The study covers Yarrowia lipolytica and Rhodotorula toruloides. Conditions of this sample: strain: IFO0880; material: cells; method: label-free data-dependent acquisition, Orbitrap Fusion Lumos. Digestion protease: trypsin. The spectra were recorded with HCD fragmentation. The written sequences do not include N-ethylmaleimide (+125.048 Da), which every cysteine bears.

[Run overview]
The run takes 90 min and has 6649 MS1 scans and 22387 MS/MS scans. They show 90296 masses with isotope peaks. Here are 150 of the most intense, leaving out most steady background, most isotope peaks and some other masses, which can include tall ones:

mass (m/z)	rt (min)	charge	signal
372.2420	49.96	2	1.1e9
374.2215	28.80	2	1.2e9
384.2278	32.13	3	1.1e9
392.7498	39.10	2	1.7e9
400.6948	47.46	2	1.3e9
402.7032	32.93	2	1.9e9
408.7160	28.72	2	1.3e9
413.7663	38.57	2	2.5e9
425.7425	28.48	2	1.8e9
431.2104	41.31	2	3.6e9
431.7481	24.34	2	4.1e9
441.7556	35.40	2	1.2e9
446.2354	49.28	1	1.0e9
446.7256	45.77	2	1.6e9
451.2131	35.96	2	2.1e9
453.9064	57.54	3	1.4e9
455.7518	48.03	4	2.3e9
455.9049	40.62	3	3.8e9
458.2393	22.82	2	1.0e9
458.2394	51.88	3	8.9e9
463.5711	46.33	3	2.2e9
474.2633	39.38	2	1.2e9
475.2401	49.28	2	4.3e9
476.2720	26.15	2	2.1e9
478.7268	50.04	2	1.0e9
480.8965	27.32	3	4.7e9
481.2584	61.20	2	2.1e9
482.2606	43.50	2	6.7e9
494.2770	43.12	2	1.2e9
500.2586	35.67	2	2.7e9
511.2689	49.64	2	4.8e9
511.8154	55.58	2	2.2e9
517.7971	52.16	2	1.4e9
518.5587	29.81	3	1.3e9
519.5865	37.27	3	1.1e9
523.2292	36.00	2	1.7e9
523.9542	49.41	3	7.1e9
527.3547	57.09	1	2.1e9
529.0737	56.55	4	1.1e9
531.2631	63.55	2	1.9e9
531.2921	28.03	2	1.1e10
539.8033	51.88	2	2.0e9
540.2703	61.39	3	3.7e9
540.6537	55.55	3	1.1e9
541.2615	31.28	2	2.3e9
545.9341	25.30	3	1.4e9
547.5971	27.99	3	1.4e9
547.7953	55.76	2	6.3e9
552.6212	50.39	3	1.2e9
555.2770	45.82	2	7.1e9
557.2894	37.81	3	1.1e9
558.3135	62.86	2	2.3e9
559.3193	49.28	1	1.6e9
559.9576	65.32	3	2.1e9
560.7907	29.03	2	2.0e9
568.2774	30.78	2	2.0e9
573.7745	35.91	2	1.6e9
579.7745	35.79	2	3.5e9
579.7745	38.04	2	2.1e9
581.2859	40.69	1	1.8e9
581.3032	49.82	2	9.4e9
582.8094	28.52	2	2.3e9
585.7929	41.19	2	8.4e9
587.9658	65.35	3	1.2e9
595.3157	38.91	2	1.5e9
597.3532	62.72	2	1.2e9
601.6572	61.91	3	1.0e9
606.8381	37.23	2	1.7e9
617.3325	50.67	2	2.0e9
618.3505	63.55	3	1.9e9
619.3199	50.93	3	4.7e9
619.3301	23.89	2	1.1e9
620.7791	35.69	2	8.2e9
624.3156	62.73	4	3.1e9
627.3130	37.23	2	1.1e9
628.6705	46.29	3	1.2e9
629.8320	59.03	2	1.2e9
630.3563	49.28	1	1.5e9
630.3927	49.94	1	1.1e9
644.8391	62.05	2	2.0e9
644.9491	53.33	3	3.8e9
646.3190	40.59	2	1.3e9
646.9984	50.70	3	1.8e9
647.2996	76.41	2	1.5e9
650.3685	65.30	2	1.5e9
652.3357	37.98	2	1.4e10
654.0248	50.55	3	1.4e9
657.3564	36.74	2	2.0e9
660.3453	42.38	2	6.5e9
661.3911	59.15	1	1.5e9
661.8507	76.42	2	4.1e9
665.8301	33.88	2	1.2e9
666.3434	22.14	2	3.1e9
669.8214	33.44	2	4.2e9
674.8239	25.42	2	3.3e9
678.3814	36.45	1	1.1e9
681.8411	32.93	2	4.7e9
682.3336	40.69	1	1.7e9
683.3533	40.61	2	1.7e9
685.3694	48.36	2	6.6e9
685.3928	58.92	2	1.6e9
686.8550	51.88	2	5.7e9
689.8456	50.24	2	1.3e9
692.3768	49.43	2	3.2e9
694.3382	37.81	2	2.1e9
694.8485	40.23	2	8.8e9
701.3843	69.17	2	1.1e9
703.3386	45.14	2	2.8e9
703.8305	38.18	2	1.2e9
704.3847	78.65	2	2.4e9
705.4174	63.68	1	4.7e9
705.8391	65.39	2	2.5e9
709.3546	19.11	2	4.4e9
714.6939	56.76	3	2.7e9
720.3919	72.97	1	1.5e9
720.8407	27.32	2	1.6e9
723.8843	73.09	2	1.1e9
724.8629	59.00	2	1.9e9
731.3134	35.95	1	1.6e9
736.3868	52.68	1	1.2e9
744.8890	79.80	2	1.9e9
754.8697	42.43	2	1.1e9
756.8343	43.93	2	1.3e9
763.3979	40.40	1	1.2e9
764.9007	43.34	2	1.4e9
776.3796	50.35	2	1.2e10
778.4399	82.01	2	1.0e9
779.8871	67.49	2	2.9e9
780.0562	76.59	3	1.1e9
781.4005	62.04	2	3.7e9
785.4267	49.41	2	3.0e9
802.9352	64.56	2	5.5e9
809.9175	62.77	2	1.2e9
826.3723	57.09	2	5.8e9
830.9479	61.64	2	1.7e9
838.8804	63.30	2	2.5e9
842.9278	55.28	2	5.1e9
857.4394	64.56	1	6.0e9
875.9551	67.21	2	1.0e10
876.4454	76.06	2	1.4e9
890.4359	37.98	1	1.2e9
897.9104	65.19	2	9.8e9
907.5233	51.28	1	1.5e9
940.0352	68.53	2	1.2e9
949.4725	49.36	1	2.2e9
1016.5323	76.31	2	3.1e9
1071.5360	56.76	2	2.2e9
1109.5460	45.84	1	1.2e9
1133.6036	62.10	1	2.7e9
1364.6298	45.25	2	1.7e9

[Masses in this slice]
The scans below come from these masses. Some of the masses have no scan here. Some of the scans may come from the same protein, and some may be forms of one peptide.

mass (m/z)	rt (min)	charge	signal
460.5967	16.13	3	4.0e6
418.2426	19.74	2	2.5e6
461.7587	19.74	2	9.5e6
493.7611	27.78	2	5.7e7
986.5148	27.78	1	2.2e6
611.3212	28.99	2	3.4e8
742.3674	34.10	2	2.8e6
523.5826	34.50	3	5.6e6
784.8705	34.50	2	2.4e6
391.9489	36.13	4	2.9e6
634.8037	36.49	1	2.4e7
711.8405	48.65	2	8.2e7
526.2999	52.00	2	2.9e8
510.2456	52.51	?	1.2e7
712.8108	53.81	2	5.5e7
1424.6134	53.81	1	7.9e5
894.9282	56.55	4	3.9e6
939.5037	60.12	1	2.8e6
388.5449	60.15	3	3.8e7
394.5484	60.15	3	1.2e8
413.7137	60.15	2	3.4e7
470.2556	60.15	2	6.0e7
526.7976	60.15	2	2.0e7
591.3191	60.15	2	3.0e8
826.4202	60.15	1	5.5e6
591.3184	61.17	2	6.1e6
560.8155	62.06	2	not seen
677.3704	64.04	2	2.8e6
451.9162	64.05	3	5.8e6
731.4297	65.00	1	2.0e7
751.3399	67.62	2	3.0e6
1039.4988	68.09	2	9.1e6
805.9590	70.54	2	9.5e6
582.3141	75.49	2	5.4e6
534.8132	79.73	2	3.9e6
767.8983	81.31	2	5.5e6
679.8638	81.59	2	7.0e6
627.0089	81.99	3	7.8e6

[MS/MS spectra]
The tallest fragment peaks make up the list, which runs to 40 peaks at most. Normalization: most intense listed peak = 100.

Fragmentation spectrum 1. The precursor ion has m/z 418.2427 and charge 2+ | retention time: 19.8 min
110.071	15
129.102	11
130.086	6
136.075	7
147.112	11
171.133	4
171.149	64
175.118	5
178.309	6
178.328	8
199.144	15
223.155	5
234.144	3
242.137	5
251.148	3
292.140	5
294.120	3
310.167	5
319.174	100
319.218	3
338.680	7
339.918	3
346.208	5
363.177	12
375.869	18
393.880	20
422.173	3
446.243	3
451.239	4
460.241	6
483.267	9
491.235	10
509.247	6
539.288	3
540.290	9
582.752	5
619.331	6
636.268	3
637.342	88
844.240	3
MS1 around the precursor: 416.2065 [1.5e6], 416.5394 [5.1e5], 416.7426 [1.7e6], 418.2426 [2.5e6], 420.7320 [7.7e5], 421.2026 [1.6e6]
Best match: VVPGHAQK, probability 99%
Annotation: [(110.071, "H immonium"), (129.102, "y1-H2O"), (130.086, "y1-NH3"), (147.112, "y1"), (171.149, "a2"), (199.144, "b2"), (242.137, "y4²⁺"), (292.140, "int PGH"), (319.174, "y6²⁺"), (346.208, "y3"), (363.177, "int PGHA"), (483.267, "y4"), (491.235, "int PGHAQ"), (540.290, "y5"), (637.342, "y6")]

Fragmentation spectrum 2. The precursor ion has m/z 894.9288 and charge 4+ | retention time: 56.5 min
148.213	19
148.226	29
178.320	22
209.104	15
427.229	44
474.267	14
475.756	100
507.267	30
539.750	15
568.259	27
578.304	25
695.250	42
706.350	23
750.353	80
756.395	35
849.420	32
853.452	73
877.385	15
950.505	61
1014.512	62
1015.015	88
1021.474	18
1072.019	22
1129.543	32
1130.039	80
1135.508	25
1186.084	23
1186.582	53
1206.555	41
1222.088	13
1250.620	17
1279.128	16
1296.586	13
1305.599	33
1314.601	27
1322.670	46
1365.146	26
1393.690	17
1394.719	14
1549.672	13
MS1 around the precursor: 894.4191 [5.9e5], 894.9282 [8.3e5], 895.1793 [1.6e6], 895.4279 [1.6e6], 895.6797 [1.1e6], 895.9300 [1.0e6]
Best match: HAANLAGDVGDGGALDDPESLAHAPSTSPPPGQPTTR, probability 99%
Annotation: [(209.104, "b2"), (427.229, "y8²⁺"), (474.267, "y4"), (475.756, "y9²⁺"), (507.267, "b5"), (539.750, "b12²⁺"), (568.259, "b13²⁺"), (578.304, "b6"), (750.353, "b8"), (756.395, "y7"), (849.420, "b9"), (853.452, "y8"), (950.505, "y9"), (1014.512, "y20²⁺"), (1015.015, "y20²⁺ iso1"), (1021.474, "b11"), (1072.019, "y21²⁺"), (1129.543, "y22²⁺"), (1130.039, "y22²⁺ iso1"), (1135.508, "b13"), (1186.084, "y23²⁺"), (1186.582, "y23²⁺ iso1"), (1206.555, "b14"), (1305.599, "b28-NH3²⁺"), (1322.670, "y13")]

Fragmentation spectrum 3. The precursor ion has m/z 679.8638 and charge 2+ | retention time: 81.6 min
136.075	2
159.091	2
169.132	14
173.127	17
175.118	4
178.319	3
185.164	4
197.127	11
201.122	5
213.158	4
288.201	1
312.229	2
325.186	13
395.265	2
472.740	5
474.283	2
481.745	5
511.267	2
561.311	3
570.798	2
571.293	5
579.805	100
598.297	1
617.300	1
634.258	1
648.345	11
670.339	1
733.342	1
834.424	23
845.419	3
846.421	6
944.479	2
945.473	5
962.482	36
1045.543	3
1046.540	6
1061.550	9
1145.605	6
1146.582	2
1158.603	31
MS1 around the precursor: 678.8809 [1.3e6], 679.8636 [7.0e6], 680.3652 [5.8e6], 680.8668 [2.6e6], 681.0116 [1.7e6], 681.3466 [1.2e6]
Best match: SIPVQWSSWLR, probability 99%
Annotation: [(159.091, "W immonium"), (169.132, "int PV-CO"), (173.127, "a2"), (175.118, "y1"), (197.127, "int PV"), (201.122, "b2"), (288.201, "y2"), (325.186, "int PVQ"), (472.740, "y7-H2O²⁺"), (474.283, "y3"), (481.745, "y7²⁺"), (511.267, "int PVQW"), (561.311, "y4"), (570.798, "y9-H2O²⁺"), (571.293, "y9-NH3²⁺"), (579.805, "y9²⁺"), (598.297, "int PVQWS"), (648.345, "y5"), (834.424, "y6"), (944.479, "y7-H2O"), (962.482, "y7"), (1061.550, "y8"), (1158.603, "y9")]

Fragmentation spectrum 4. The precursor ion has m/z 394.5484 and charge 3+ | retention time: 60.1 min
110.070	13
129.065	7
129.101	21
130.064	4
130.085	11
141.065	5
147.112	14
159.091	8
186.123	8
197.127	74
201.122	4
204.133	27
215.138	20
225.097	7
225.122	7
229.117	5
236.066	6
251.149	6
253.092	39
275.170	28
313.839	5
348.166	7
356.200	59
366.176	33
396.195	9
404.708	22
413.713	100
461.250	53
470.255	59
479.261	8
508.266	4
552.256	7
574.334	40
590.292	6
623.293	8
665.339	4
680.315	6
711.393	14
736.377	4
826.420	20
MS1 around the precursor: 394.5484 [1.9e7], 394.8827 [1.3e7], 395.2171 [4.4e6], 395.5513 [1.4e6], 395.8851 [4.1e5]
Best match: ELIDHLWAGK, probability 99%
Annotation: [(110.070, "H immonium"), (129.065, "int AG"), (129.101, "y1-H2O"), (130.085, "y1-NH3"), (147.112, "y1"), (159.091, "W immonium"), (186.123, "y2-H2O"), (201.122, "int ID-CO"), (204.133, "y2"), (215.138, "a2"), (225.097, "int DH-CO"), (225.122, "b2-H2O"), (229.117, "int ID"), (251.149, "int HL"), (253.092, "int DH"), (275.170, "y3"), (313.839, "y8³⁺"), (356.200, "y6²⁺"), (366.176, "int IDH"), (404.708, "y7-H2O²⁺"), (413.713, "y7²⁺"), (461.250, "y4"), (470.255, "y8²⁺"), (479.261, "int LIDH"), (508.266, "int HLWA"), (552.256, "int DHLW"), (574.334, "y5"), (590.292, "b5-H2O"), (711.393, "y6"), (826.420, "y7")]

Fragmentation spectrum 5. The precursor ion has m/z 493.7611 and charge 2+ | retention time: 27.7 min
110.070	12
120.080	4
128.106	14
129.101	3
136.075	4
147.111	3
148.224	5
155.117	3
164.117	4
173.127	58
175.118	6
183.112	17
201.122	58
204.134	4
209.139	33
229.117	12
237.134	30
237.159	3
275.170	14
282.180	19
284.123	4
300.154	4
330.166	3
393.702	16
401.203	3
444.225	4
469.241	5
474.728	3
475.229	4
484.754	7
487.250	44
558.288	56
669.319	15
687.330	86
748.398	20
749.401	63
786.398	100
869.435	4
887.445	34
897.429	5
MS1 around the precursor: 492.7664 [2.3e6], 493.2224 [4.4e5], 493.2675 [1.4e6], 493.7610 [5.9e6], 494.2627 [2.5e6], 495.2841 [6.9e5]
Best match: VTVEAPDAGK, probability 99%
Annotation: [(129.101, "y1-H2O"), (147.111, "y1"), (173.127, "a2"), (183.112, "b2-H2O"), (201.122, "b2"), (204.134, "y2"), (229.117, "int VE"), (275.170, "y3"), (282.180, "b3-H2O"), (284.123, "int APD"), (300.154, "int VEA"), (330.166, "int TVE"), (393.702, "y8²⁺"), (401.203, "int TVEA"), (444.225, "y9²⁺"), (469.241, "y5-H2O"), (484.754, "prec-H2O²⁺"), (487.250, "y5"), (558.288, "y6"), (669.319, "y7-H2O"), (687.330, "y7"), (786.398, "y8"), (869.435, "y9-H2O"), (887.445, "y9")]

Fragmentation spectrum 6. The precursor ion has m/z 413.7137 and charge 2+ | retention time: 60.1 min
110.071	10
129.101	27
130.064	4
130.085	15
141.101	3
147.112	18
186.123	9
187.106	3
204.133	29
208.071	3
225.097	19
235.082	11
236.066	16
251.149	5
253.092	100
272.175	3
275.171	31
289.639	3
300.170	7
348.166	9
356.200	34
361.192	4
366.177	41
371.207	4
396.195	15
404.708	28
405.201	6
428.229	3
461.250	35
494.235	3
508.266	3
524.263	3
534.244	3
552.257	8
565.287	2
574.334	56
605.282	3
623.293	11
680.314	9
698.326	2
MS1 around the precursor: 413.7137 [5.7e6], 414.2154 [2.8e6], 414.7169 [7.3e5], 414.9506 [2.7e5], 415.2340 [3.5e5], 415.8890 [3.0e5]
Against scan 4, the neutral mass is about 355.21 Da lighter. The two peak together, so the shorter may have broken off the longer in the ion source. The peaks in common include that scan's y1, y2, y3, y4, y5 and y6²⁺.
Best match: DHLWAGK, probability 99%
Annotation: [(110.071, "H immonium"), (129.101, "y1-H2O"), (130.085, "y1-NH3"), (147.112, "y1"), (186.123, "y2-H2O"), (187.106, "y2-NH3"), (204.133, "y2"), (225.097, "a2"), (235.082, "b2-H2O"), (251.149, "int HL"), (253.092, "b2"), (272.175, "int LW-CO"), (275.171, "y3"), (300.170, "int LW"), (348.166, "b3-H2O"), (356.200, "y6²⁺"), (366.177, "b3"), (371.207, "int LWA"), (404.708, "prec-H2O²⁺"), (405.201, "prec-NH3²⁺"), (428.229, "int LWAG"), (461.250, "y4"), (508.266, "int HLWA"), (524.263, "a4"), (534.244, "b4-H2O"), (552.257, "b4"), (574.334, "y5"), (605.282, "b5-H2O"), (623.293, "b5"), (680.314, "b6")]

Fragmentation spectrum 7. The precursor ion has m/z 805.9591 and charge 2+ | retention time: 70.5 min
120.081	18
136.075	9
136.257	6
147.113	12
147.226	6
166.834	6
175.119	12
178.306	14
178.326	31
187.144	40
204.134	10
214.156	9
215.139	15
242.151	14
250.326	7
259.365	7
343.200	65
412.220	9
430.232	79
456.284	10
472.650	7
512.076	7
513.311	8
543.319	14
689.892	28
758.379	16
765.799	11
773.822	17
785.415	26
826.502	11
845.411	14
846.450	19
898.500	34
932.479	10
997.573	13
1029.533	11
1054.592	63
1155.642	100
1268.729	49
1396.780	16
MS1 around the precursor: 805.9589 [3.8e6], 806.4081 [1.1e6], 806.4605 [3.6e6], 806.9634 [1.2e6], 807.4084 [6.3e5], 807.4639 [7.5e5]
Best match: TIQITGVINQLPEGK, probability 99%
Annotation: [(147.113, "y1"), (187.144, "a2"), (204.134, "y2"), (214.156, "int IQ-CO"), (215.139, "b2"), (242.151, "int IQ"), (343.200, "b3"), (412.220, "y4-H2O"), (430.232, "y4"), (456.284, "b4"), (543.319, "y5"), (689.892, "y13-H2O²⁺"), (785.415, "y7"), (826.502, "b8"), (898.500, "y8"), (997.573, "y9"), (1054.592, "y10"), (1155.642, "y11"), (1268.729, "y12"), (1396.780, "y13")]

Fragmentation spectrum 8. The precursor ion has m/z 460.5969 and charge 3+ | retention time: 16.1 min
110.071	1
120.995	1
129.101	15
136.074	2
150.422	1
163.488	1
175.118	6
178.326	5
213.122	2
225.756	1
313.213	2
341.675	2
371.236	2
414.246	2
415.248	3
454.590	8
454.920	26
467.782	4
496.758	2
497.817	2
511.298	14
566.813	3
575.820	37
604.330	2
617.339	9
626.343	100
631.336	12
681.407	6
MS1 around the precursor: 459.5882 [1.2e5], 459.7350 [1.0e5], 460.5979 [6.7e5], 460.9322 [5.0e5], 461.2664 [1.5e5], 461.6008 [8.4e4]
Best match: KTESPRPAAAPVR, probability 98%
Annotation: [(175.118, "y1"), (213.122, "b2-NH3"), (341.675, "b6-NH3²⁺"), (371.236, "y3"), (454.590, "prec-H2O³⁺"), (454.920, "prec-NH3³⁺"), (467.782, "y9²⁺"), (496.758, "b10-NH3²⁺"), (511.298, "y10²⁺"), (566.813, "y11-H2O²⁺"), (575.820, "y11²⁺"), (617.339, "y12-H2O²⁺"), (626.343, "y12²⁺"), (681.407, "y7")]

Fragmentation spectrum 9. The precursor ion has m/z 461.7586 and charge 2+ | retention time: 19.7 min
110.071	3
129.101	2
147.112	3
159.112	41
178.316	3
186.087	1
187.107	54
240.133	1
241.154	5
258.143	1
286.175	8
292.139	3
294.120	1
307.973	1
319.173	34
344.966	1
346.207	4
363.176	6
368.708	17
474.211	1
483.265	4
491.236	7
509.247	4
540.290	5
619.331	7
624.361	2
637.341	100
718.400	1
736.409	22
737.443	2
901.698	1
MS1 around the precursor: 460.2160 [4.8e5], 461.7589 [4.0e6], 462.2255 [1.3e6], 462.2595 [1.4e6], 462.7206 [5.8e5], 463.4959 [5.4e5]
Compared with scan 1, this peptide measures about 87.03 Da heavier. The two peak together, so the shorter may have broken off the longer in the ion source. Recurring here: that scan's y1, y3, y4, y5, y6 and y6²⁺. Moved by the same mass: that scan's b2 to 286.175 (b3 here).
Best match: SVVPGHAQK, probability 99%
Annotation: [(110.071, "H immonium"), (129.101, "y1-H2O"), (147.112, "y1"), (159.112, "a2"), (187.107, "b2"), (258.143, "y2-NH3"), (286.175, "b3"), (292.139, "int PGH"), (319.173, "y6²⁺"), (346.207, "y3"), (363.176, "int PGHA"), (368.708, "y7²⁺"), (483.265, "y4"), (491.236, "int PGHAQ"), (540.290, "y5"), (637.341, "y6"), (736.409, "y7")]

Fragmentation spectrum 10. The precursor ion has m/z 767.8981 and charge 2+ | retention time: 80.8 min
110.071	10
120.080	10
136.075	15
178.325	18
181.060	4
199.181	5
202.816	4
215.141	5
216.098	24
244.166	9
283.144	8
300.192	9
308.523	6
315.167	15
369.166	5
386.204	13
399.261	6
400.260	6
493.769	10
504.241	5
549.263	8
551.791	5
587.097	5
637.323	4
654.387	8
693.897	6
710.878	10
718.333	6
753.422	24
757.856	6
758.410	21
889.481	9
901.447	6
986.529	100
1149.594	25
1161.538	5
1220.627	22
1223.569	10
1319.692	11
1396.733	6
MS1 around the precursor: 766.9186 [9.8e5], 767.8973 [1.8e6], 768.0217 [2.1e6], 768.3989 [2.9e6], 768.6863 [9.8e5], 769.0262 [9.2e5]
Best match: SQVAYPPIFDELR, probability 90%
Annotation: [(120.080, "F immonium"), (136.075, "Y immonium"), (216.098, "b2"), (315.167, "b3"), (386.204, "b4"), (493.769, "y8²⁺"), (549.263, "b5"), (889.481, "y7"), (986.529, "y8"), (1149.594, "y9"), (1220.627, "y10"), (1319.692, "y11")]

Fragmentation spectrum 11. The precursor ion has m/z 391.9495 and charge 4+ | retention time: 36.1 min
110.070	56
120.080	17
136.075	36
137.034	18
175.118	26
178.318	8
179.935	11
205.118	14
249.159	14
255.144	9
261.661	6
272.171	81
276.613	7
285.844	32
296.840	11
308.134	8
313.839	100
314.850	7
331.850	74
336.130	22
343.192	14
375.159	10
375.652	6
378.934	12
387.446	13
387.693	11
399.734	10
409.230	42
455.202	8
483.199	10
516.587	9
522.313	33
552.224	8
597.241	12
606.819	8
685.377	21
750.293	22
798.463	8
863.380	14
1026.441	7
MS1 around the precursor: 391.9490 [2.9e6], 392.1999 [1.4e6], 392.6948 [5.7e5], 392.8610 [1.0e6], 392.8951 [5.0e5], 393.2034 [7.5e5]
Best match: QSHFNH[+15.9949]LYLHPR, probability 75%
Annotation: [(110.070, "H immonium"), (120.080, "F immonium"), (136.075, "Y immonium"), (175.118, "y1"), (205.118, "y3²⁺"), (255.144, "y2-NH3"), (261.661, "y4²⁺"), (272.171, "y2"), (336.130, "b3-NH3"), (343.192, "y5²⁺"), (375.159, "b6-H2O²⁺"), (375.652, "b6-NH3²⁺"), (387.446, "prec-H2O⁴⁺"), (387.693, "prec-NH3⁴⁺"), (399.734, "y6²⁺"), (409.230, "y3"), (483.199, "b4-NH3"), (522.313, "y4"), (597.241, "b5-NH3"), (606.819, "y9²⁺"), (685.377, "y5"), (750.293, "b6-NH3"), (798.463, "y6"), (863.380, "b7-NH3"), (1026.441, "b8-NH3")]

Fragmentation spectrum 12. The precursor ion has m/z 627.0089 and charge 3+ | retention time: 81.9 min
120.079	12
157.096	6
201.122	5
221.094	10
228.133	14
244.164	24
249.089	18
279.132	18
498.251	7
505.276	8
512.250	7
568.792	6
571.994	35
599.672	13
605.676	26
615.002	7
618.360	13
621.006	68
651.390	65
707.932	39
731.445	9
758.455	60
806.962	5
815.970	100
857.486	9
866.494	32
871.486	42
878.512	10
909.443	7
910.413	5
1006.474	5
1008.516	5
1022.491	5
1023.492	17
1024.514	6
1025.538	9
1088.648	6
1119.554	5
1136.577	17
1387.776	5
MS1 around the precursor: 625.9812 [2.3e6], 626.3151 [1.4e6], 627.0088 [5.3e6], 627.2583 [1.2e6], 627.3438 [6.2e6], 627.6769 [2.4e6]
Best match: M[+15.9949]TDTIGRPIFLINFPK, probability 99%
Annotation: [(120.079, "F immonium"), (221.094, "a2"), (228.133, "int IN"), (244.164, "y2"), (249.089, "b2"), (505.276, "y4"), (605.676, "prec-CH4SO³⁺"), (618.360, "y5"), (621.006, "prec-H2O³⁺"), (651.390, "y11²⁺"), (707.932, "y12²⁺"), (731.445, "y6"), (758.455, "y13²⁺"), (806.962, "y14-H2O²⁺"), (815.970, "y14²⁺"), (857.486, "y15-H2O²⁺"), (866.494, "y15²⁺"), (878.512, "y7"), (1088.648, "y9")]

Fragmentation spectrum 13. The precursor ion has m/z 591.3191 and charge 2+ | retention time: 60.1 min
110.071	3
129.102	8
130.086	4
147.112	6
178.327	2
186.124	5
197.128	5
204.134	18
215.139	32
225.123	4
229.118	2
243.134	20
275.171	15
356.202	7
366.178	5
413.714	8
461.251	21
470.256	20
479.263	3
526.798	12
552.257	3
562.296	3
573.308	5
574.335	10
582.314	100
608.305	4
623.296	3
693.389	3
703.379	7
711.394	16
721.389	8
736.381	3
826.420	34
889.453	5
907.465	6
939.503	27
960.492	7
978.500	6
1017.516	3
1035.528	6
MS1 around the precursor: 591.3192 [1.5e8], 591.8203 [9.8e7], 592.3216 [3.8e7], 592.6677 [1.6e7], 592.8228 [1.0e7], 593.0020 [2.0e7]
Same neutral mass as scan 4, in a different charge state and at about the same time. Recurring here: scan 4's y3, y4, y5, y6, y6²⁺, y7, y7²⁺ and y8²⁺.
Best match: ELIDHLWAGK, probability 99%
Annotation: [(110.071, "H immonium"), (129.102, "y1-H2O"), (130.086, "y1-NH3"), (147.112, "y1"), (186.124, "y2-H2O"), (204.134, "y2"), (215.139, "a2"), (225.123, "b2-H2O"), (229.118, "int ID"), (243.134, "b2"), (275.171, "y3"), (356.202, "y6²⁺"), (366.178, "int IDH"), (413.714, "y7²⁺"), (461.251, "y4"), (470.256, "y8²⁺"), (479.263, "int LIDH"), (526.798, "y9²⁺"), (552.257, "int DHLW"), (574.335, "y5"), (582.314, "prec-H2O²⁺"), (608.305, "b5"), (693.389, "a6"), (703.379, "b6-H2O"), (711.394, "y6"), (721.389, "b6"), (826.420, "y7"), (889.453, "b7-H2O"), (907.465, "b7"), (939.503, "y8"), (960.492, "b8-H2O"), (978.500, "b8"), (1017.516, "b9-H2O"), (1035.528, "b9")]

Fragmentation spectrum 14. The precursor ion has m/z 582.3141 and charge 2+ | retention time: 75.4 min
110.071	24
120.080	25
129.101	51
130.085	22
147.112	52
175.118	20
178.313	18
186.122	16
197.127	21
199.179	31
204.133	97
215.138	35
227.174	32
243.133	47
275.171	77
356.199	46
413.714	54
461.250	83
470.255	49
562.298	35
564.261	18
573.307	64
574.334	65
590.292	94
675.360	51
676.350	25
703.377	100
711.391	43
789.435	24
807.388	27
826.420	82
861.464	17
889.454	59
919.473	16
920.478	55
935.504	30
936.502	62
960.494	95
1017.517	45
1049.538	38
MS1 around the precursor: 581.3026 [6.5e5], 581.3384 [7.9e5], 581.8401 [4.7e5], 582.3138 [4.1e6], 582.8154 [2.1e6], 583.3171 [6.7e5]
Relative to scan 4, this peptide measures about 18.01 Da lighter. Recurring here: scan 4's y3, y4, y5, y6, y6²⁺, y7, y7²⁺ and y8²⁺.
Best match: [-18.0106]-ELIDHLWAGK, probability 70%
Annotation: [(110.071, "H immonium"), (129.101, "y1-H2O"), (130.085, "y1-NH3"), (147.112, "y1"), (186.122, "y2-H2O"), (197.127, "a2"), (199.179, "int LI-CO"), (204.133, "y2"), (227.174, "int LI"), (275.171, "y3"), (356.199, "y6²⁺"), (413.714, "y7²⁺"), (461.250, "y4"), (470.255, "y8²⁺"), (562.298, "a5"), (573.307, "prec-H2O²⁺"), (574.334, "y5"), (590.292, "b5"), (703.377, "b6"), (711.391, "y6"), (826.420, "y7"), (861.464, "a7"), (889.454, "b7"), (960.494, "b8"), (1017.517, "b9")]

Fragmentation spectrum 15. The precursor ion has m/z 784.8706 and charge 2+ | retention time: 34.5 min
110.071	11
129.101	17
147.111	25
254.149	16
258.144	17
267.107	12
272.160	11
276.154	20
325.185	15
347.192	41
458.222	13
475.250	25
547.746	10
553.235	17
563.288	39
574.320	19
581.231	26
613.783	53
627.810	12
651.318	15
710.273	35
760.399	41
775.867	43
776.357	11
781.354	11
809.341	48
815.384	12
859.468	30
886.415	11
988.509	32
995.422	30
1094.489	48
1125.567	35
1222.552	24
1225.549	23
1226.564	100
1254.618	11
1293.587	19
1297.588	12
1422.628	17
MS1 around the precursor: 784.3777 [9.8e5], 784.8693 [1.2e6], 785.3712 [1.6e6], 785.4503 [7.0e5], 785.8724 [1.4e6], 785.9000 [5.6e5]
Best match: GGAEEHEVWVQAEK, probability 99%
Annotation: [(110.071, "H immonium"), (129.101, "y1-H2O"), (147.111, "y1"), (258.144, "y2-H2O"), (267.107, "int EH"), (276.154, "y2"), (347.192, "y3"), (458.222, "y4-NH3"), (475.250, "y4"), (547.746, "b10²⁺"), (553.235, "a6"), (563.288, "y9²⁺"), (574.320, "y5"), (581.231, "b6"), (627.810, "y10²⁺"), (710.273, "b7"), (760.399, "y6"), (775.867, "prec-H2O²⁺"), (776.357, "prec-NH3²⁺"), (809.341, "b8"), (859.468, "y7"), (988.509, "y8"), (995.422, "b9"), (1094.489, "b10"), (1125.567, "y9"), (1222.552, "b11"), (1254.618, "y10"), (1293.587, "b12"), (1422.628, "b13")]

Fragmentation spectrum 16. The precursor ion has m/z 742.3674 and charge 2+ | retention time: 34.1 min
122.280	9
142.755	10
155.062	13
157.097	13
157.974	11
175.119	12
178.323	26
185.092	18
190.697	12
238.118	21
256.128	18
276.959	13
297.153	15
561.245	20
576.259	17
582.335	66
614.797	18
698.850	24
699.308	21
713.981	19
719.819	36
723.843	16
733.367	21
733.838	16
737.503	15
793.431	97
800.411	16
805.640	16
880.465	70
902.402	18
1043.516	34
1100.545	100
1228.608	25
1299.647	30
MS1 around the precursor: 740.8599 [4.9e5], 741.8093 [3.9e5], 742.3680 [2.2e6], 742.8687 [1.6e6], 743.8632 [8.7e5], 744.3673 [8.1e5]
Best match: SPAQGYSPNPPNVR, probability 99%
Annotation: [(157.097, "a2"), (175.119, "y1"), (185.092, "b2"), (238.118, "b3-H2O"), (256.128, "b3"), (297.153, "int PAQ"), (582.335, "y5"), (614.797, "y11²⁺"), (698.850, "y13²⁺"), (733.367, "prec-H2O²⁺"), (793.431, "y7"), (880.465, "y8"), (902.402, "b9"), (1043.516, "y9"), (1100.545, "y10"), (1228.608, "y11"), (1299.647, "y12")]

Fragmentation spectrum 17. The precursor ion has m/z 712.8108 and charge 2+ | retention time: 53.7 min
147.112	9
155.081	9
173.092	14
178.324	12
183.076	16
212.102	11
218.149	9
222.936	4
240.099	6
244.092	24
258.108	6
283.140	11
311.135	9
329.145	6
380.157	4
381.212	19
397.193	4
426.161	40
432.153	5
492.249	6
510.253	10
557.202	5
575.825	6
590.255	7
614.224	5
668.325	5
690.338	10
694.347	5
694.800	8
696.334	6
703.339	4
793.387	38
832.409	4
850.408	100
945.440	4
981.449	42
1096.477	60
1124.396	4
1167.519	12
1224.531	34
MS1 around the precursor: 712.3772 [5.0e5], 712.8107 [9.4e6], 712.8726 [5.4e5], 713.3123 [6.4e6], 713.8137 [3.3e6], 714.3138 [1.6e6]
Best match: EAGADMGPWEYAK, probability 99%
Annotation: [(147.112, "y1"), (155.081, "int GP"), (173.092, "a2"), (183.076, "b2-H2O"), (218.149, "y2"), (240.099, "b3-H2O"), (244.092, "int GAD"), (258.108, "b3"), (311.135, "b4-H2O"), (329.145, "b4"), (381.212, "y3"), (397.193, "y6²⁺"), (426.161, "b5-H2O"), (492.249, "y4-H2O"), (510.253, "y4"), (557.202, "b6-H2O"), (614.224, "b7-H2O"), (696.334, "y5"), (793.387, "y6"), (850.408, "y7"), (981.449, "y8"), (1096.477, "y9"), (1167.519, "y10"), (1224.531, "y11")]

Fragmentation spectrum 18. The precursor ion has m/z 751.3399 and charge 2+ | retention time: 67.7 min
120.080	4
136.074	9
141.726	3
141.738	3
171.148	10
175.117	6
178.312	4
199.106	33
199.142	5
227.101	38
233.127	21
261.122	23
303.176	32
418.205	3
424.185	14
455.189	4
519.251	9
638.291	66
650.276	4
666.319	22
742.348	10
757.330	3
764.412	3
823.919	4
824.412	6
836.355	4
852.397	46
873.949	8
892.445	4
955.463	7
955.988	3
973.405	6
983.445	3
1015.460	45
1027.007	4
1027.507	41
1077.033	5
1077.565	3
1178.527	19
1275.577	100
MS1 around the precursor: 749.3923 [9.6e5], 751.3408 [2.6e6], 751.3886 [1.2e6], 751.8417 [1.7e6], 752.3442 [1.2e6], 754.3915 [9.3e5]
Best match: PEPYYWFTDQR, probability 99%
Annotation: [(120.080, "F immonium"), (136.074, "Y immonium"), (175.117, "y1"), (199.106, "a2"), (227.101, "b2"), (233.127, "int PY-CO"), (261.122, "int PY"), (303.176, "y2"), (418.205, "y3"), (424.185, "int PYY"), (519.251, "y4"), (638.291, "y9²⁺"), (650.276, "b5"), (666.319, "y5"), (742.348, "prec-H2O²⁺"), (757.330, "int PYYWF"), (836.355, "b6"), (852.397, "y6"), (983.445, "b7"), (1015.460, "y7"), (1178.527, "y8"), (1275.577, "y9")]

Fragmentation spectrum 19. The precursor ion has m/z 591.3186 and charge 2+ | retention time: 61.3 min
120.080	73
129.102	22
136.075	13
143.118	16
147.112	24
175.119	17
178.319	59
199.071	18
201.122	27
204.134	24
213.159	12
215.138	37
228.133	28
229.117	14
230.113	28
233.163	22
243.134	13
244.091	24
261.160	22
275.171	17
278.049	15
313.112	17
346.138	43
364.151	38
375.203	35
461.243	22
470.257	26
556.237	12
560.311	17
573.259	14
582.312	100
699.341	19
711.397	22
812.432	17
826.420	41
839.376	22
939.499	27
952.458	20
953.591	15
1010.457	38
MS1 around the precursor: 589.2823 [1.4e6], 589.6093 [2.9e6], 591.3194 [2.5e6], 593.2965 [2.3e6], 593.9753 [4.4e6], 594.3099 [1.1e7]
Same neutral mass as scan 4, in a different charge state. The peaks in common include that scan's y1, y2, y3, y4, y6, y7 and y8²⁺.
Best match: ELIDHLWAGK, probability 99%
Annotation: [(129.102, "y1-H2O"), (147.112, "y1"), (204.134, "y2"), (215.138, "a2"), (243.134, "b2"), (275.171, "y3"), (461.243, "y4"), (470.257, "y8²⁺"), (582.312, "prec-H2O²⁺"), (711.397, "y6"), (826.420, "y7"), (939.499, "y8")]

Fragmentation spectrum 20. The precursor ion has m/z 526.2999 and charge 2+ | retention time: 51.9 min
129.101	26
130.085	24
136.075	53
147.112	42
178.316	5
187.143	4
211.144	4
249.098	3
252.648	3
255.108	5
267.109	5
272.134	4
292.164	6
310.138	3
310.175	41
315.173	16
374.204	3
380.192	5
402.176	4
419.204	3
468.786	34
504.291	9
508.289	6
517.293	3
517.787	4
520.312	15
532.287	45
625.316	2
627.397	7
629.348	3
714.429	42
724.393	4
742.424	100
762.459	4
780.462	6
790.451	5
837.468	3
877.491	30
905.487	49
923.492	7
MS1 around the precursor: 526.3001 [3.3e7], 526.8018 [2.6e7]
Best match: DRFLPLYK, probability 99%
Annotation: [(129.101, "y1-H2O"), (130.085, "y1-NH3"), (136.075, "Y immonium"), (147.112, "y1"), (211.144, "int LP"), (255.108, "b2-NH3"), (272.134, "b2"), (292.164, "y2-H2O"), (310.175, "y2"), (315.173, "b5²⁺"), (374.204, "int PLY"), (402.176, "b3-NH3"), (419.204, "b3"), (468.786, "y7²⁺"), (504.291, "a4"), (517.293, "prec-H2O²⁺"), (517.787, "prec-NH3²⁺"), (520.312, "y4"), (532.287, "b4"), (714.429, "a6"), (742.424, "b6"), (780.462, "y6"), (877.491, "a7"), (905.487, "b7")]

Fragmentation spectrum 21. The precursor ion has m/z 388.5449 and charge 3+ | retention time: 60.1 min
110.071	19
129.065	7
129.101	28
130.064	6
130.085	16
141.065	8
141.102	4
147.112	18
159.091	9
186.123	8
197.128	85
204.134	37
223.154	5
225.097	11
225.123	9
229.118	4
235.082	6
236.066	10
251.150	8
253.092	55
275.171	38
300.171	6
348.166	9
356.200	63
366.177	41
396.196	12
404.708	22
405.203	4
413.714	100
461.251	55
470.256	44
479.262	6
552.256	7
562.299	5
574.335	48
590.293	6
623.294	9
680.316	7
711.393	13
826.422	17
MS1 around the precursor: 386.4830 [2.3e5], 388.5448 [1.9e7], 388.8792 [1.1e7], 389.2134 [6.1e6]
Compared with scan 19, the neutral mass is about 18.01 Da lighter. Recurring here: scan 19's y1, y2, y3, y4, y6, y7 and y8²⁺. Moved by the same mass: that scan's b2 to 225.123.
Best match: [-18.0106]-ELIDHLWAGK, probability 70%
Annotation: [(110.071, "H immonium"), (129.065, "int AG"), (129.101, "y1-H2O"), (130.085, "y1-NH3"), (147.112, "y1"), (159.091, "W immonium"), (186.123, "y2-H2O"), (197.128, "a2"), (204.134, "y2"), (223.154, "int HL-CO"), (225.097, "int DH-CO"), (225.123, "b2"), (229.118, "int ID"), (251.150, "int HL"), (253.092, "int DH"), (275.171, "y3"), (300.171, "int LW"), (356.200, "y6²⁺"), (366.177, "int IDH"), (404.708, "y7-H2O²⁺"), (405.203, "y7-NH3²⁺"), (413.714, "y7²⁺"), (461.251, "y4"), (470.256, "y8²⁺"), (479.262, "int LIDH"), (552.256, "int DHLW"), (562.299, "a5"), (574.335, "y5"), (590.293, "b5"), (711.393, "y6"), (826.422, "y7")]

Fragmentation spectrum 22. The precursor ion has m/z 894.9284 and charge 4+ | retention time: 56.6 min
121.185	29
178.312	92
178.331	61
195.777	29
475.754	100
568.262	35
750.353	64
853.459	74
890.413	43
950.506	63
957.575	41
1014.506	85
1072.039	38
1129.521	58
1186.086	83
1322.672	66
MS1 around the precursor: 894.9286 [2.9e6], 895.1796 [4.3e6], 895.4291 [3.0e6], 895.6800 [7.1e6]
Same precursor as scan 2 and at about the same time. The peaks in common include scan 2's y8, y9, y9²⁺, y13, y20²⁺, y21²⁺, y22²⁺ and y23²⁺.
Best match: HAANLAGDVGDGGALDDPESLAHAPSTSPPPGQPTTR, probability 90%
Annotation: [(475.754, "y9²⁺"), (568.262, "b13²⁺"), (750.353, "b8"), (853.459, "y8"), (890.413, "prec-H2O⁴⁺"), (950.506, "y9"), (1014.506, "y20²⁺"), (1072.039, "y21²⁺"), (1129.521, "y22²⁺"), (1186.086, "y23²⁺"), (1322.672, "y13")]

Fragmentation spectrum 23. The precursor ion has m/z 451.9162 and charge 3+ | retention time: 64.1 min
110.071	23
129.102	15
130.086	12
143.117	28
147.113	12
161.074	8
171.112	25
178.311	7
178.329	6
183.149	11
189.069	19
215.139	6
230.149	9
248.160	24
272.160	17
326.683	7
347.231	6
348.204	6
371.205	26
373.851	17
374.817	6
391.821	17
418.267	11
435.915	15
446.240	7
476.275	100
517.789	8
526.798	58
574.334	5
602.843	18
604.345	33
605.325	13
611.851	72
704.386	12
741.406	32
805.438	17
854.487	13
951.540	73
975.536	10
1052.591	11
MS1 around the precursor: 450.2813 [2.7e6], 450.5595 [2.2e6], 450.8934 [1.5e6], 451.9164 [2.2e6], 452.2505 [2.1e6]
Best match: MGLTPLHWAVTK, probability 99%
Annotation: [(110.071, "H immonium"), (129.102, "y1-H2O"), (130.086, "y1-NH3"), (143.117, "int GL-CO"), (147.113, "y1"), (161.074, "a2"), (171.112, "int GL"), (189.069, "b2"), (215.139, "int LT"), (230.149, "y2-H2O"), (248.160, "y2"), (272.160, "int GLT"), (347.231, "y3"), (348.204, "int PLH"), (371.205, "y6²⁺"), (418.267, "y4"), (446.240, "prec-NH3³⁺"), (476.275, "y8²⁺"), (517.789, "y9-H2O²⁺"), (526.798, "y9²⁺"), (574.334, "y10-H2O²⁺"), (602.843, "y11-H2O²⁺"), (604.345, "y5"), (611.851, "y11²⁺"), (704.386, "int PLHWAV"), (741.406, "y6"), (854.487, "y7"), (951.540, "y8"), (1052.591, "y9")]

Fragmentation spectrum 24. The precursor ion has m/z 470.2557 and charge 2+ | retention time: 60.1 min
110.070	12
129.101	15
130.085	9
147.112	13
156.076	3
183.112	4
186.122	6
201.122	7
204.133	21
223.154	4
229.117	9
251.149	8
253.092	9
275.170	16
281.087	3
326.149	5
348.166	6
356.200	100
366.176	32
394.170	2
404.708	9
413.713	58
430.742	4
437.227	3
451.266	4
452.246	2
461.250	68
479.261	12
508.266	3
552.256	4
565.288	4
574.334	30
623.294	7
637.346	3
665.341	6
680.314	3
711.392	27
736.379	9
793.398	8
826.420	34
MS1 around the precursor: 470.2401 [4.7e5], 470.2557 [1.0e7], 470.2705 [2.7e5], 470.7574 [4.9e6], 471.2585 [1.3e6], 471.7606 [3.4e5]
Compared with scan 6, the neutral mass is about 113.08 Da heavier. The two peak together, so the shorter may have broken off the longer in the ion source. Shared peaks include that scan's y1, y2, y3, y4, y5 and y6²⁺. Shifted by that mass: that scan's b2 to 366.176 (b3 here), b3 to 479.261 (b4 here), b4 to 665.341 (b5 here), b5 to 736.379 (b6 here), b6 to 793.398 (b7 here).
Best match: IDHLWAGK, probability 99%
Annotation: [(110.070, "H immonium"), (129.101, "y1-H2O"), (130.085, "y1-NH3"), (147.112, "y1"), (186.122, "y2-H2O"), (201.122, "a2"), (204.133, "y2"), (223.154, "int HL-CO"), (229.117, "b2"), (251.149, "int HL"), (253.092, "int DH"), (275.170, "y3"), (348.166, "b3-H2O"), (356.200, "y6²⁺"), (366.176, "b3"), (404.708, "y7-H2O²⁺"), (413.713, "y7²⁺"), (437.227, "int HLW"), (451.266, "a4"), (461.250, "y4"), (479.261, "b4"), (508.266, "int HLWA"), (552.256, "int DHLW"), (574.334, "y5"), (637.346, "a5"), (665.341, "b5"), (711.392, "y6"), (736.379, "b6"), (793.398, "b7"), (826.420, "y7")]

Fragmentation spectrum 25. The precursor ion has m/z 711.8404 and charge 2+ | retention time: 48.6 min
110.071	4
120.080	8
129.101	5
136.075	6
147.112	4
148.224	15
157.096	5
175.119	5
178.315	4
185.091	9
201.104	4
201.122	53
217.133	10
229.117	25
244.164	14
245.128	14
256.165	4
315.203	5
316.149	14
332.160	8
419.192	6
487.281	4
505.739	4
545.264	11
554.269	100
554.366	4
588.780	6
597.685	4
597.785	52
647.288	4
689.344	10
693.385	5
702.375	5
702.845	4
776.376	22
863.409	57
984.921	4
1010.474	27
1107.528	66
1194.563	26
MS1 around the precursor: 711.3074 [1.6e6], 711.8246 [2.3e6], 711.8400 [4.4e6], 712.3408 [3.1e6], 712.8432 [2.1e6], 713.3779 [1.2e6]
Best match: DISPFSSSDATAPK, probability 99%
Annotation: [(120.080, "F immonium"), (129.101, "y1-H2O"), (147.112, "y1"), (157.096, "int SP-CO"), (185.091, "int SP"), (201.122, "a2"), (217.133, "int PF-CO"), (229.117, "b2"), (244.164, "y2"), (245.128, "int PF"), (315.203, "y3"), (316.149, "b3"), (332.160, "int SPF"), (419.192, "int SPFS"), (487.281, "y5"), (505.739, "y10²⁺"), (545.264, "y11-H2O²⁺"), (554.269, "y11²⁺"), (588.780, "y12-H2O²⁺"), (597.785, "y12²⁺"), (689.344, "y7"), (776.376, "y8"), (863.409, "y9"), (1010.474, "y10"), (1107.528, "y11"), (1194.563, "y12")]

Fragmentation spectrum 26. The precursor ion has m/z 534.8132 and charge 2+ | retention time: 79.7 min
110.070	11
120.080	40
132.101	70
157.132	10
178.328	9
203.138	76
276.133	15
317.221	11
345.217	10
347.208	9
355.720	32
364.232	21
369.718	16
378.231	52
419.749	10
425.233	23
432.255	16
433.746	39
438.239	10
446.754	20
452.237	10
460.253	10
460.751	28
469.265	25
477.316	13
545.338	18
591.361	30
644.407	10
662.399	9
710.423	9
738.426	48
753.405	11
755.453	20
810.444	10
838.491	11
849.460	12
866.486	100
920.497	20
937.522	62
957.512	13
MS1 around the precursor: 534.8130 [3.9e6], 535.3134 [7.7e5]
Best match: LLHLNFQAL, probability 99%
Annotation: [(110.070, "H immonium"), (120.080, "F immonium"), (132.101, "y1"), (203.138, "y2"), (276.133, "int FQ"), (364.232, "b3"), (369.718, "b6²⁺"), (425.233, "b7-NH3²⁺"), (433.746, "b7²⁺"), (460.253, "y4-H2O"), (460.751, "b8-NH3²⁺"), (469.265, "b8²⁺"), (477.316, "b4"), (591.361, "b5"), (738.426, "b6"), (838.491, "a7"), (849.460, "b7-NH3"), (866.486, "b7"), (920.497, "b8-NH3"), (937.522, "b8")]
Likely interfering peptide: ASGRPLDLFVLSAVR (3+), giving y4 432.255, y5 545.338, y6 644.407, b8 810.444, b9 957.512

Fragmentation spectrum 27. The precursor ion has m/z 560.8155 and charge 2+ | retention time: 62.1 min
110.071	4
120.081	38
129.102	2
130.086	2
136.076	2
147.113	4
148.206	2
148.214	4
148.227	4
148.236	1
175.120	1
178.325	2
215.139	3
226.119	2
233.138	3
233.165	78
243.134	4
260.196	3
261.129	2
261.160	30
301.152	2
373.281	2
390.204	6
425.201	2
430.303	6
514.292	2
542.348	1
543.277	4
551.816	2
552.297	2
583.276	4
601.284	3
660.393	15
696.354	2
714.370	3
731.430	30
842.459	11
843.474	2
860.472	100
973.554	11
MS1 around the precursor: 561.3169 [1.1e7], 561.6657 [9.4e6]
Best match: FLEATEGLIK, probability 99%
Annotation: [(120.081, "F immonium"), (129.102, "y1-H2O"), (130.086, "y1-NH3"), (147.113, "y1"), (215.139, "int LE-CO"), (233.165, "a2"), (243.134, "int LE"), (260.196, "y2"), (261.160, "b2"), (373.281, "y3"), (390.204, "b3"), (430.303, "y4"), (551.816, "prec-H2O²⁺"), (660.393, "y6"), (731.430, "y7"), (842.459, "y8-H2O"), (860.472, "y8"), (973.554, "y9")]

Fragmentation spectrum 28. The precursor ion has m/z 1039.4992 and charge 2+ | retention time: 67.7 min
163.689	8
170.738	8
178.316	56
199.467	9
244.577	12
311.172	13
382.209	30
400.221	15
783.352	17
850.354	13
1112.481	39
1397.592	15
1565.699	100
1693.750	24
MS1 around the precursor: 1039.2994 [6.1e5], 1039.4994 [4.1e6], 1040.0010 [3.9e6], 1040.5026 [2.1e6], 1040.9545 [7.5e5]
Best match: ALSLGAPADAVYVDEATGDDK, probability 90%
Annotation: [(783.352, "y15²⁺"), (850.354, "y8"), (1112.481, "y10"), (1397.592, "y13"), (1565.699, "y15"), (1693.750, "y17")]

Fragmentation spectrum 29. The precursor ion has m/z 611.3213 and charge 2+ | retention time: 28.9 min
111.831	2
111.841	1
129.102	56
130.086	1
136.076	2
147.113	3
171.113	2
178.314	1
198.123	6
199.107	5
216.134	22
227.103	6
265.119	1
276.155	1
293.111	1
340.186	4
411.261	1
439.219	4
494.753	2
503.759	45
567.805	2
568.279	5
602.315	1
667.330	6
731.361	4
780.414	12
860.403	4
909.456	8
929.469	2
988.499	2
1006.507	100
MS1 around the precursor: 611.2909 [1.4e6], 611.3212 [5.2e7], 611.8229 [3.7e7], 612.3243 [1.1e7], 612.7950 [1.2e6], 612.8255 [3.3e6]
Best match: SKPELVEYEK, probability 99%
Annotation: [(129.102, "y1-H2O"), (130.086, "y1-NH3"), (136.076, "Y immonium"), (147.113, "y1"), (198.123, "b2-H2O"), (199.107, "b2-NH3"), (216.134, "b2"), (227.103, "int PE"), (265.119, "int EY-CO"), (276.155, "y2"), (293.111, "int EY"), (340.186, "int PEL"), (439.219, "y3"), (494.753, "y8-H2O²⁺"), (503.759, "y8²⁺"), (567.805, "y9²⁺"), (602.315, "prec-H2O²⁺"), (667.330, "y5"), (731.361, "int PELVEY"), (780.414, "y6"), (909.456, "y7"), (929.469, "b8-NH3"), (988.499, "y8-H2O"), (1006.507, "y8")]

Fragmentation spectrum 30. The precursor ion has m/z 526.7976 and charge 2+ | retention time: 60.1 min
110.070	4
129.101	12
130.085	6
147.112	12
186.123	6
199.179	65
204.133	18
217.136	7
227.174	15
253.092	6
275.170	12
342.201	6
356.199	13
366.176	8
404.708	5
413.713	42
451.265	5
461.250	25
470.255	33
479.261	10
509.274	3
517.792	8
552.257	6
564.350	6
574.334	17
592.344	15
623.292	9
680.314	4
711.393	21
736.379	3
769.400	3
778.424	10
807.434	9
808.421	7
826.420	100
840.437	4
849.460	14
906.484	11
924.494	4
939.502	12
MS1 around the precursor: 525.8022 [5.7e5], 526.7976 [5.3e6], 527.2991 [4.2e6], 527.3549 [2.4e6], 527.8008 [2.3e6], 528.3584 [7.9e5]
Compared with scan 24, this peptide measures about 113.08 Da heavier. The two peak together, so the shorter may have broken off the longer in the ion source. Recurring here: that scan's y2, y3, y4, y5, y6, y6²⁺, y7 and y7²⁺. Shifted by that mass: scan 24's b2 to 342.201 (b3 here), b3 to 479.261 (b4 here), b4 to 592.344 (b5 here), b5 to 778.424 (b6 here), b6 to 849.460 (b7 here).
Best match: LIDHLWAGK, probability 99%
Annotation: [(110.070, "H immonium"), (129.101, "y1-H2O"), (130.085, "y1-NH3"), (147.112, "y1"), (186.123, "y2-H2O"), (199.179, "a2"), (204.133, "y2"), (227.174, "b2"), (253.092, "int DH"), (275.170, "y3"), (342.201, "b3"), (356.199, "y6²⁺"), (366.176, "int IDH"), (404.708, "y7-H2O²⁺"), (413.713, "y7²⁺"), (451.265, "a4"), (461.250, "y4"), (470.255, "y8²⁺"), (479.261, "b4"), (517.792, "prec-H2O²⁺"), (552.257, "int DHLW"), (564.350, "a5"), (574.334, "y5"), (592.344, "b5"), (711.393, "y6"), (778.424, "b6"), (826.420, "y7"), (849.460, "b7"), (906.484, "b8"), (939.502, "y8")]

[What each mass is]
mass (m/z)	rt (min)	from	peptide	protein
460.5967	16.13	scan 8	KTESPRPAAAPVR	DNA polymerase (A0A0K3C7E2)
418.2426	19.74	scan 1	VVPGHAQK	FAD/NAD(P)-binding domain-containing protein (A0A2T0A1M3)
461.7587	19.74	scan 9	SVVPGHAQK	FAD/NAD(P)-binding domain-containing protein (A0A2T0A1M3)
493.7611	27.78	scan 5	VTVEAPDAGK	Golgi transport protein Sly1 (A0A511KGV4)
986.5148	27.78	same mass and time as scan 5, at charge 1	VTVEAPDAGK	Golgi transport protein Sly1 (A0A511KGV4)
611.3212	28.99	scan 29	SKPELVEYEK	FAD/NAD(P)-binding domain-containing protein (A0A2T0A1M3)
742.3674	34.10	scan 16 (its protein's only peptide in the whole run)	SPAQGYSPNPPNVR	a variant or close relative of Rho GTPase (A0A511K7A8) (rests on one peptide)
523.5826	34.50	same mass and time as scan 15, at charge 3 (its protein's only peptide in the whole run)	GGAEEHEVWVQAEK	Galactose mutarotase-like domain-containing protein (A0A2T0A7Z5) (rests on one peptide)
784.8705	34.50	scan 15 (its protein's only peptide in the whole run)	GGAEEHEVWVQAEK	Galactose mutarotase-like domain-containing protein (A0A2T0A7Z5) (rests on one peptide)
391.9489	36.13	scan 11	QSHFNH[+15.9949]LYLHPR (uncertain)	FAD/NAD(P)-binding domain-containing protein (A0A2T0A1M3), if the peptide is right
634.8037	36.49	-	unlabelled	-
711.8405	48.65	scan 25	DISPFSSSDATAPK	DNA polymerase (A0A0K3C7E2)
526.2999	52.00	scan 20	DRFLPLYK	FAD/NAD(P)-binding domain-containing protein (A0A2T0A1M3)
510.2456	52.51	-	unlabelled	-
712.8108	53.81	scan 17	EAGADMGPWEYAK	a variant or close relative of Golgi transport protein Sly1 (A0A511KGV4)
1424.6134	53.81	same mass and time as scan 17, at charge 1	EAGADMGPWEYAK	a variant or close relative of Golgi transport protein Sly1 (A0A511KGV4)
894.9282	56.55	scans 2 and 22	HAANLAGDVGDGGALDDPESLAHAPSTSPPPGQPTTR	Palmitoyltransferase (A0A2S9ZYS6)
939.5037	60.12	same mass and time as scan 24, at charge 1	IDHLWAGK	Molybdopterin biosynthesis protein MoeA (A0A511KFG9)
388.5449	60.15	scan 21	[-18.0106]-ELIDHLWAGK (uncertain)	Molybdopterin biosynthesis protein MoeA (A0A511KFG9), if the peptide is right
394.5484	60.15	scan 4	ELIDHLWAGK	Molybdopterin biosynthesis protein MoeA (A0A511KFG9)
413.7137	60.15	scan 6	DHLWAGK	Molybdopterin biosynthesis protein MoeA (A0A511KFG9)
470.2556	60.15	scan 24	IDHLWAGK	Molybdopterin biosynthesis protein MoeA (A0A511KFG9)
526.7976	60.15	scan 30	LIDHLWAGK	Molybdopterin biosynthesis protein MoeA (A0A511KFG9)
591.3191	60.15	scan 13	ELIDHLWAGK	Molybdopterin biosynthesis protein MoeA (A0A511KFG9)
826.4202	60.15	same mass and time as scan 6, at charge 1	DHLWAGK	Molybdopterin biosynthesis protein MoeA (A0A511KFG9)
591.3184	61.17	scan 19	ELIDHLWAGK	Molybdopterin biosynthesis protein MoeA (A0A511KFG9)
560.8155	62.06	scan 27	FLEATEGLIK	Glycolipid transfer protein domain-containing protein (A0A2T0ABY6)
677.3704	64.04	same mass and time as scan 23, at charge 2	MGLTPLHWAVTK	Palmitoyltransferase (A0A2S9ZYS6)
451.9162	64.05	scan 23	MGLTPLHWAVTK	Palmitoyltransferase (A0A2S9ZYS6)
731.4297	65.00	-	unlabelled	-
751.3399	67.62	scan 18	PEPYYWFTDQR	Molybdopterin biosynthesis protein MoeA (A0A511KFG9)
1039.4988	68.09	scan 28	ALSLGAPADAVYVDEATGDDK	a variant or close relative of Molybdopterin biosynthesis protein MoeA (A0A511KFG9)
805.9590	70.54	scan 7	TIQITGVINQLPEGK	Molybdopterin biosynthesis protein MoeA (A0A511KFG9)
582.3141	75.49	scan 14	[-18.0106]-ELIDHLWAGK (uncertain)	Molybdopterin biosynthesis protein MoeA (A0A511KFG9), if the peptide is right
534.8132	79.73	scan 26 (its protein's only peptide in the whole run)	LLHLNFQAL	T-cell immunomodulatory protein TIP C2 domain-containing protein (A0A0K3CH51) (rests on one peptide)
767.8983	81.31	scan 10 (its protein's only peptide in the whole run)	SQVAYPPIFDELR	chitin synthase (A0A2T0A4Z1) (rests on one peptide)
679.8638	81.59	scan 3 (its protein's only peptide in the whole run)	SIPVQWSSWLR	RHTO0S13e04544g1_1 (A0A061BCA6) (rests on one peptide)
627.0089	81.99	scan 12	M[+15.9949]TDTIGRPIFLINFPK	Molybdopterin biosynthesis protein MoeA (A0A511KFG9)

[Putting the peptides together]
- Scans 1, 9, 20 and 29: 4 peptides of FAD/NAD(P)-binding domain-containing protein (AAT19DRAFT_10017, A0A2T0A1M3). These scans cover residues 58-66, 240-247 and 403-412 of its 469 residues. Scan 11 may belong here too.
- Scans 2, 22 and 23: 2 peptides of Palmitoyltransferase (AAT19DRAFT_11040, A0A2S9ZYS6). These scans cover residues 215-226 and 610-646 of its 761 residues.
- Scans 4, 6, 7, 12, 13, 18, 19, 24, 28 and 30: 8 peptides of Molybdopterin biosynthesis protein MoeA (Rt10032_c06g2693, A0A511KFG9) or of its close relatives. Scans 14 and 21 may belong here too.
- Scans 5 and 17: 2 peptides of Golgi transport protein Sly1 (Rt10032_c07g3162, A0A511KGV4) or of its close relatives.
- Scans 8 and 25: 2 peptides of DNA polymerase (FGENESH: predicted gene_1.226, A0A0K3C7E2). These scans cover residues 162-174 and 610-623 of its 1555 residues.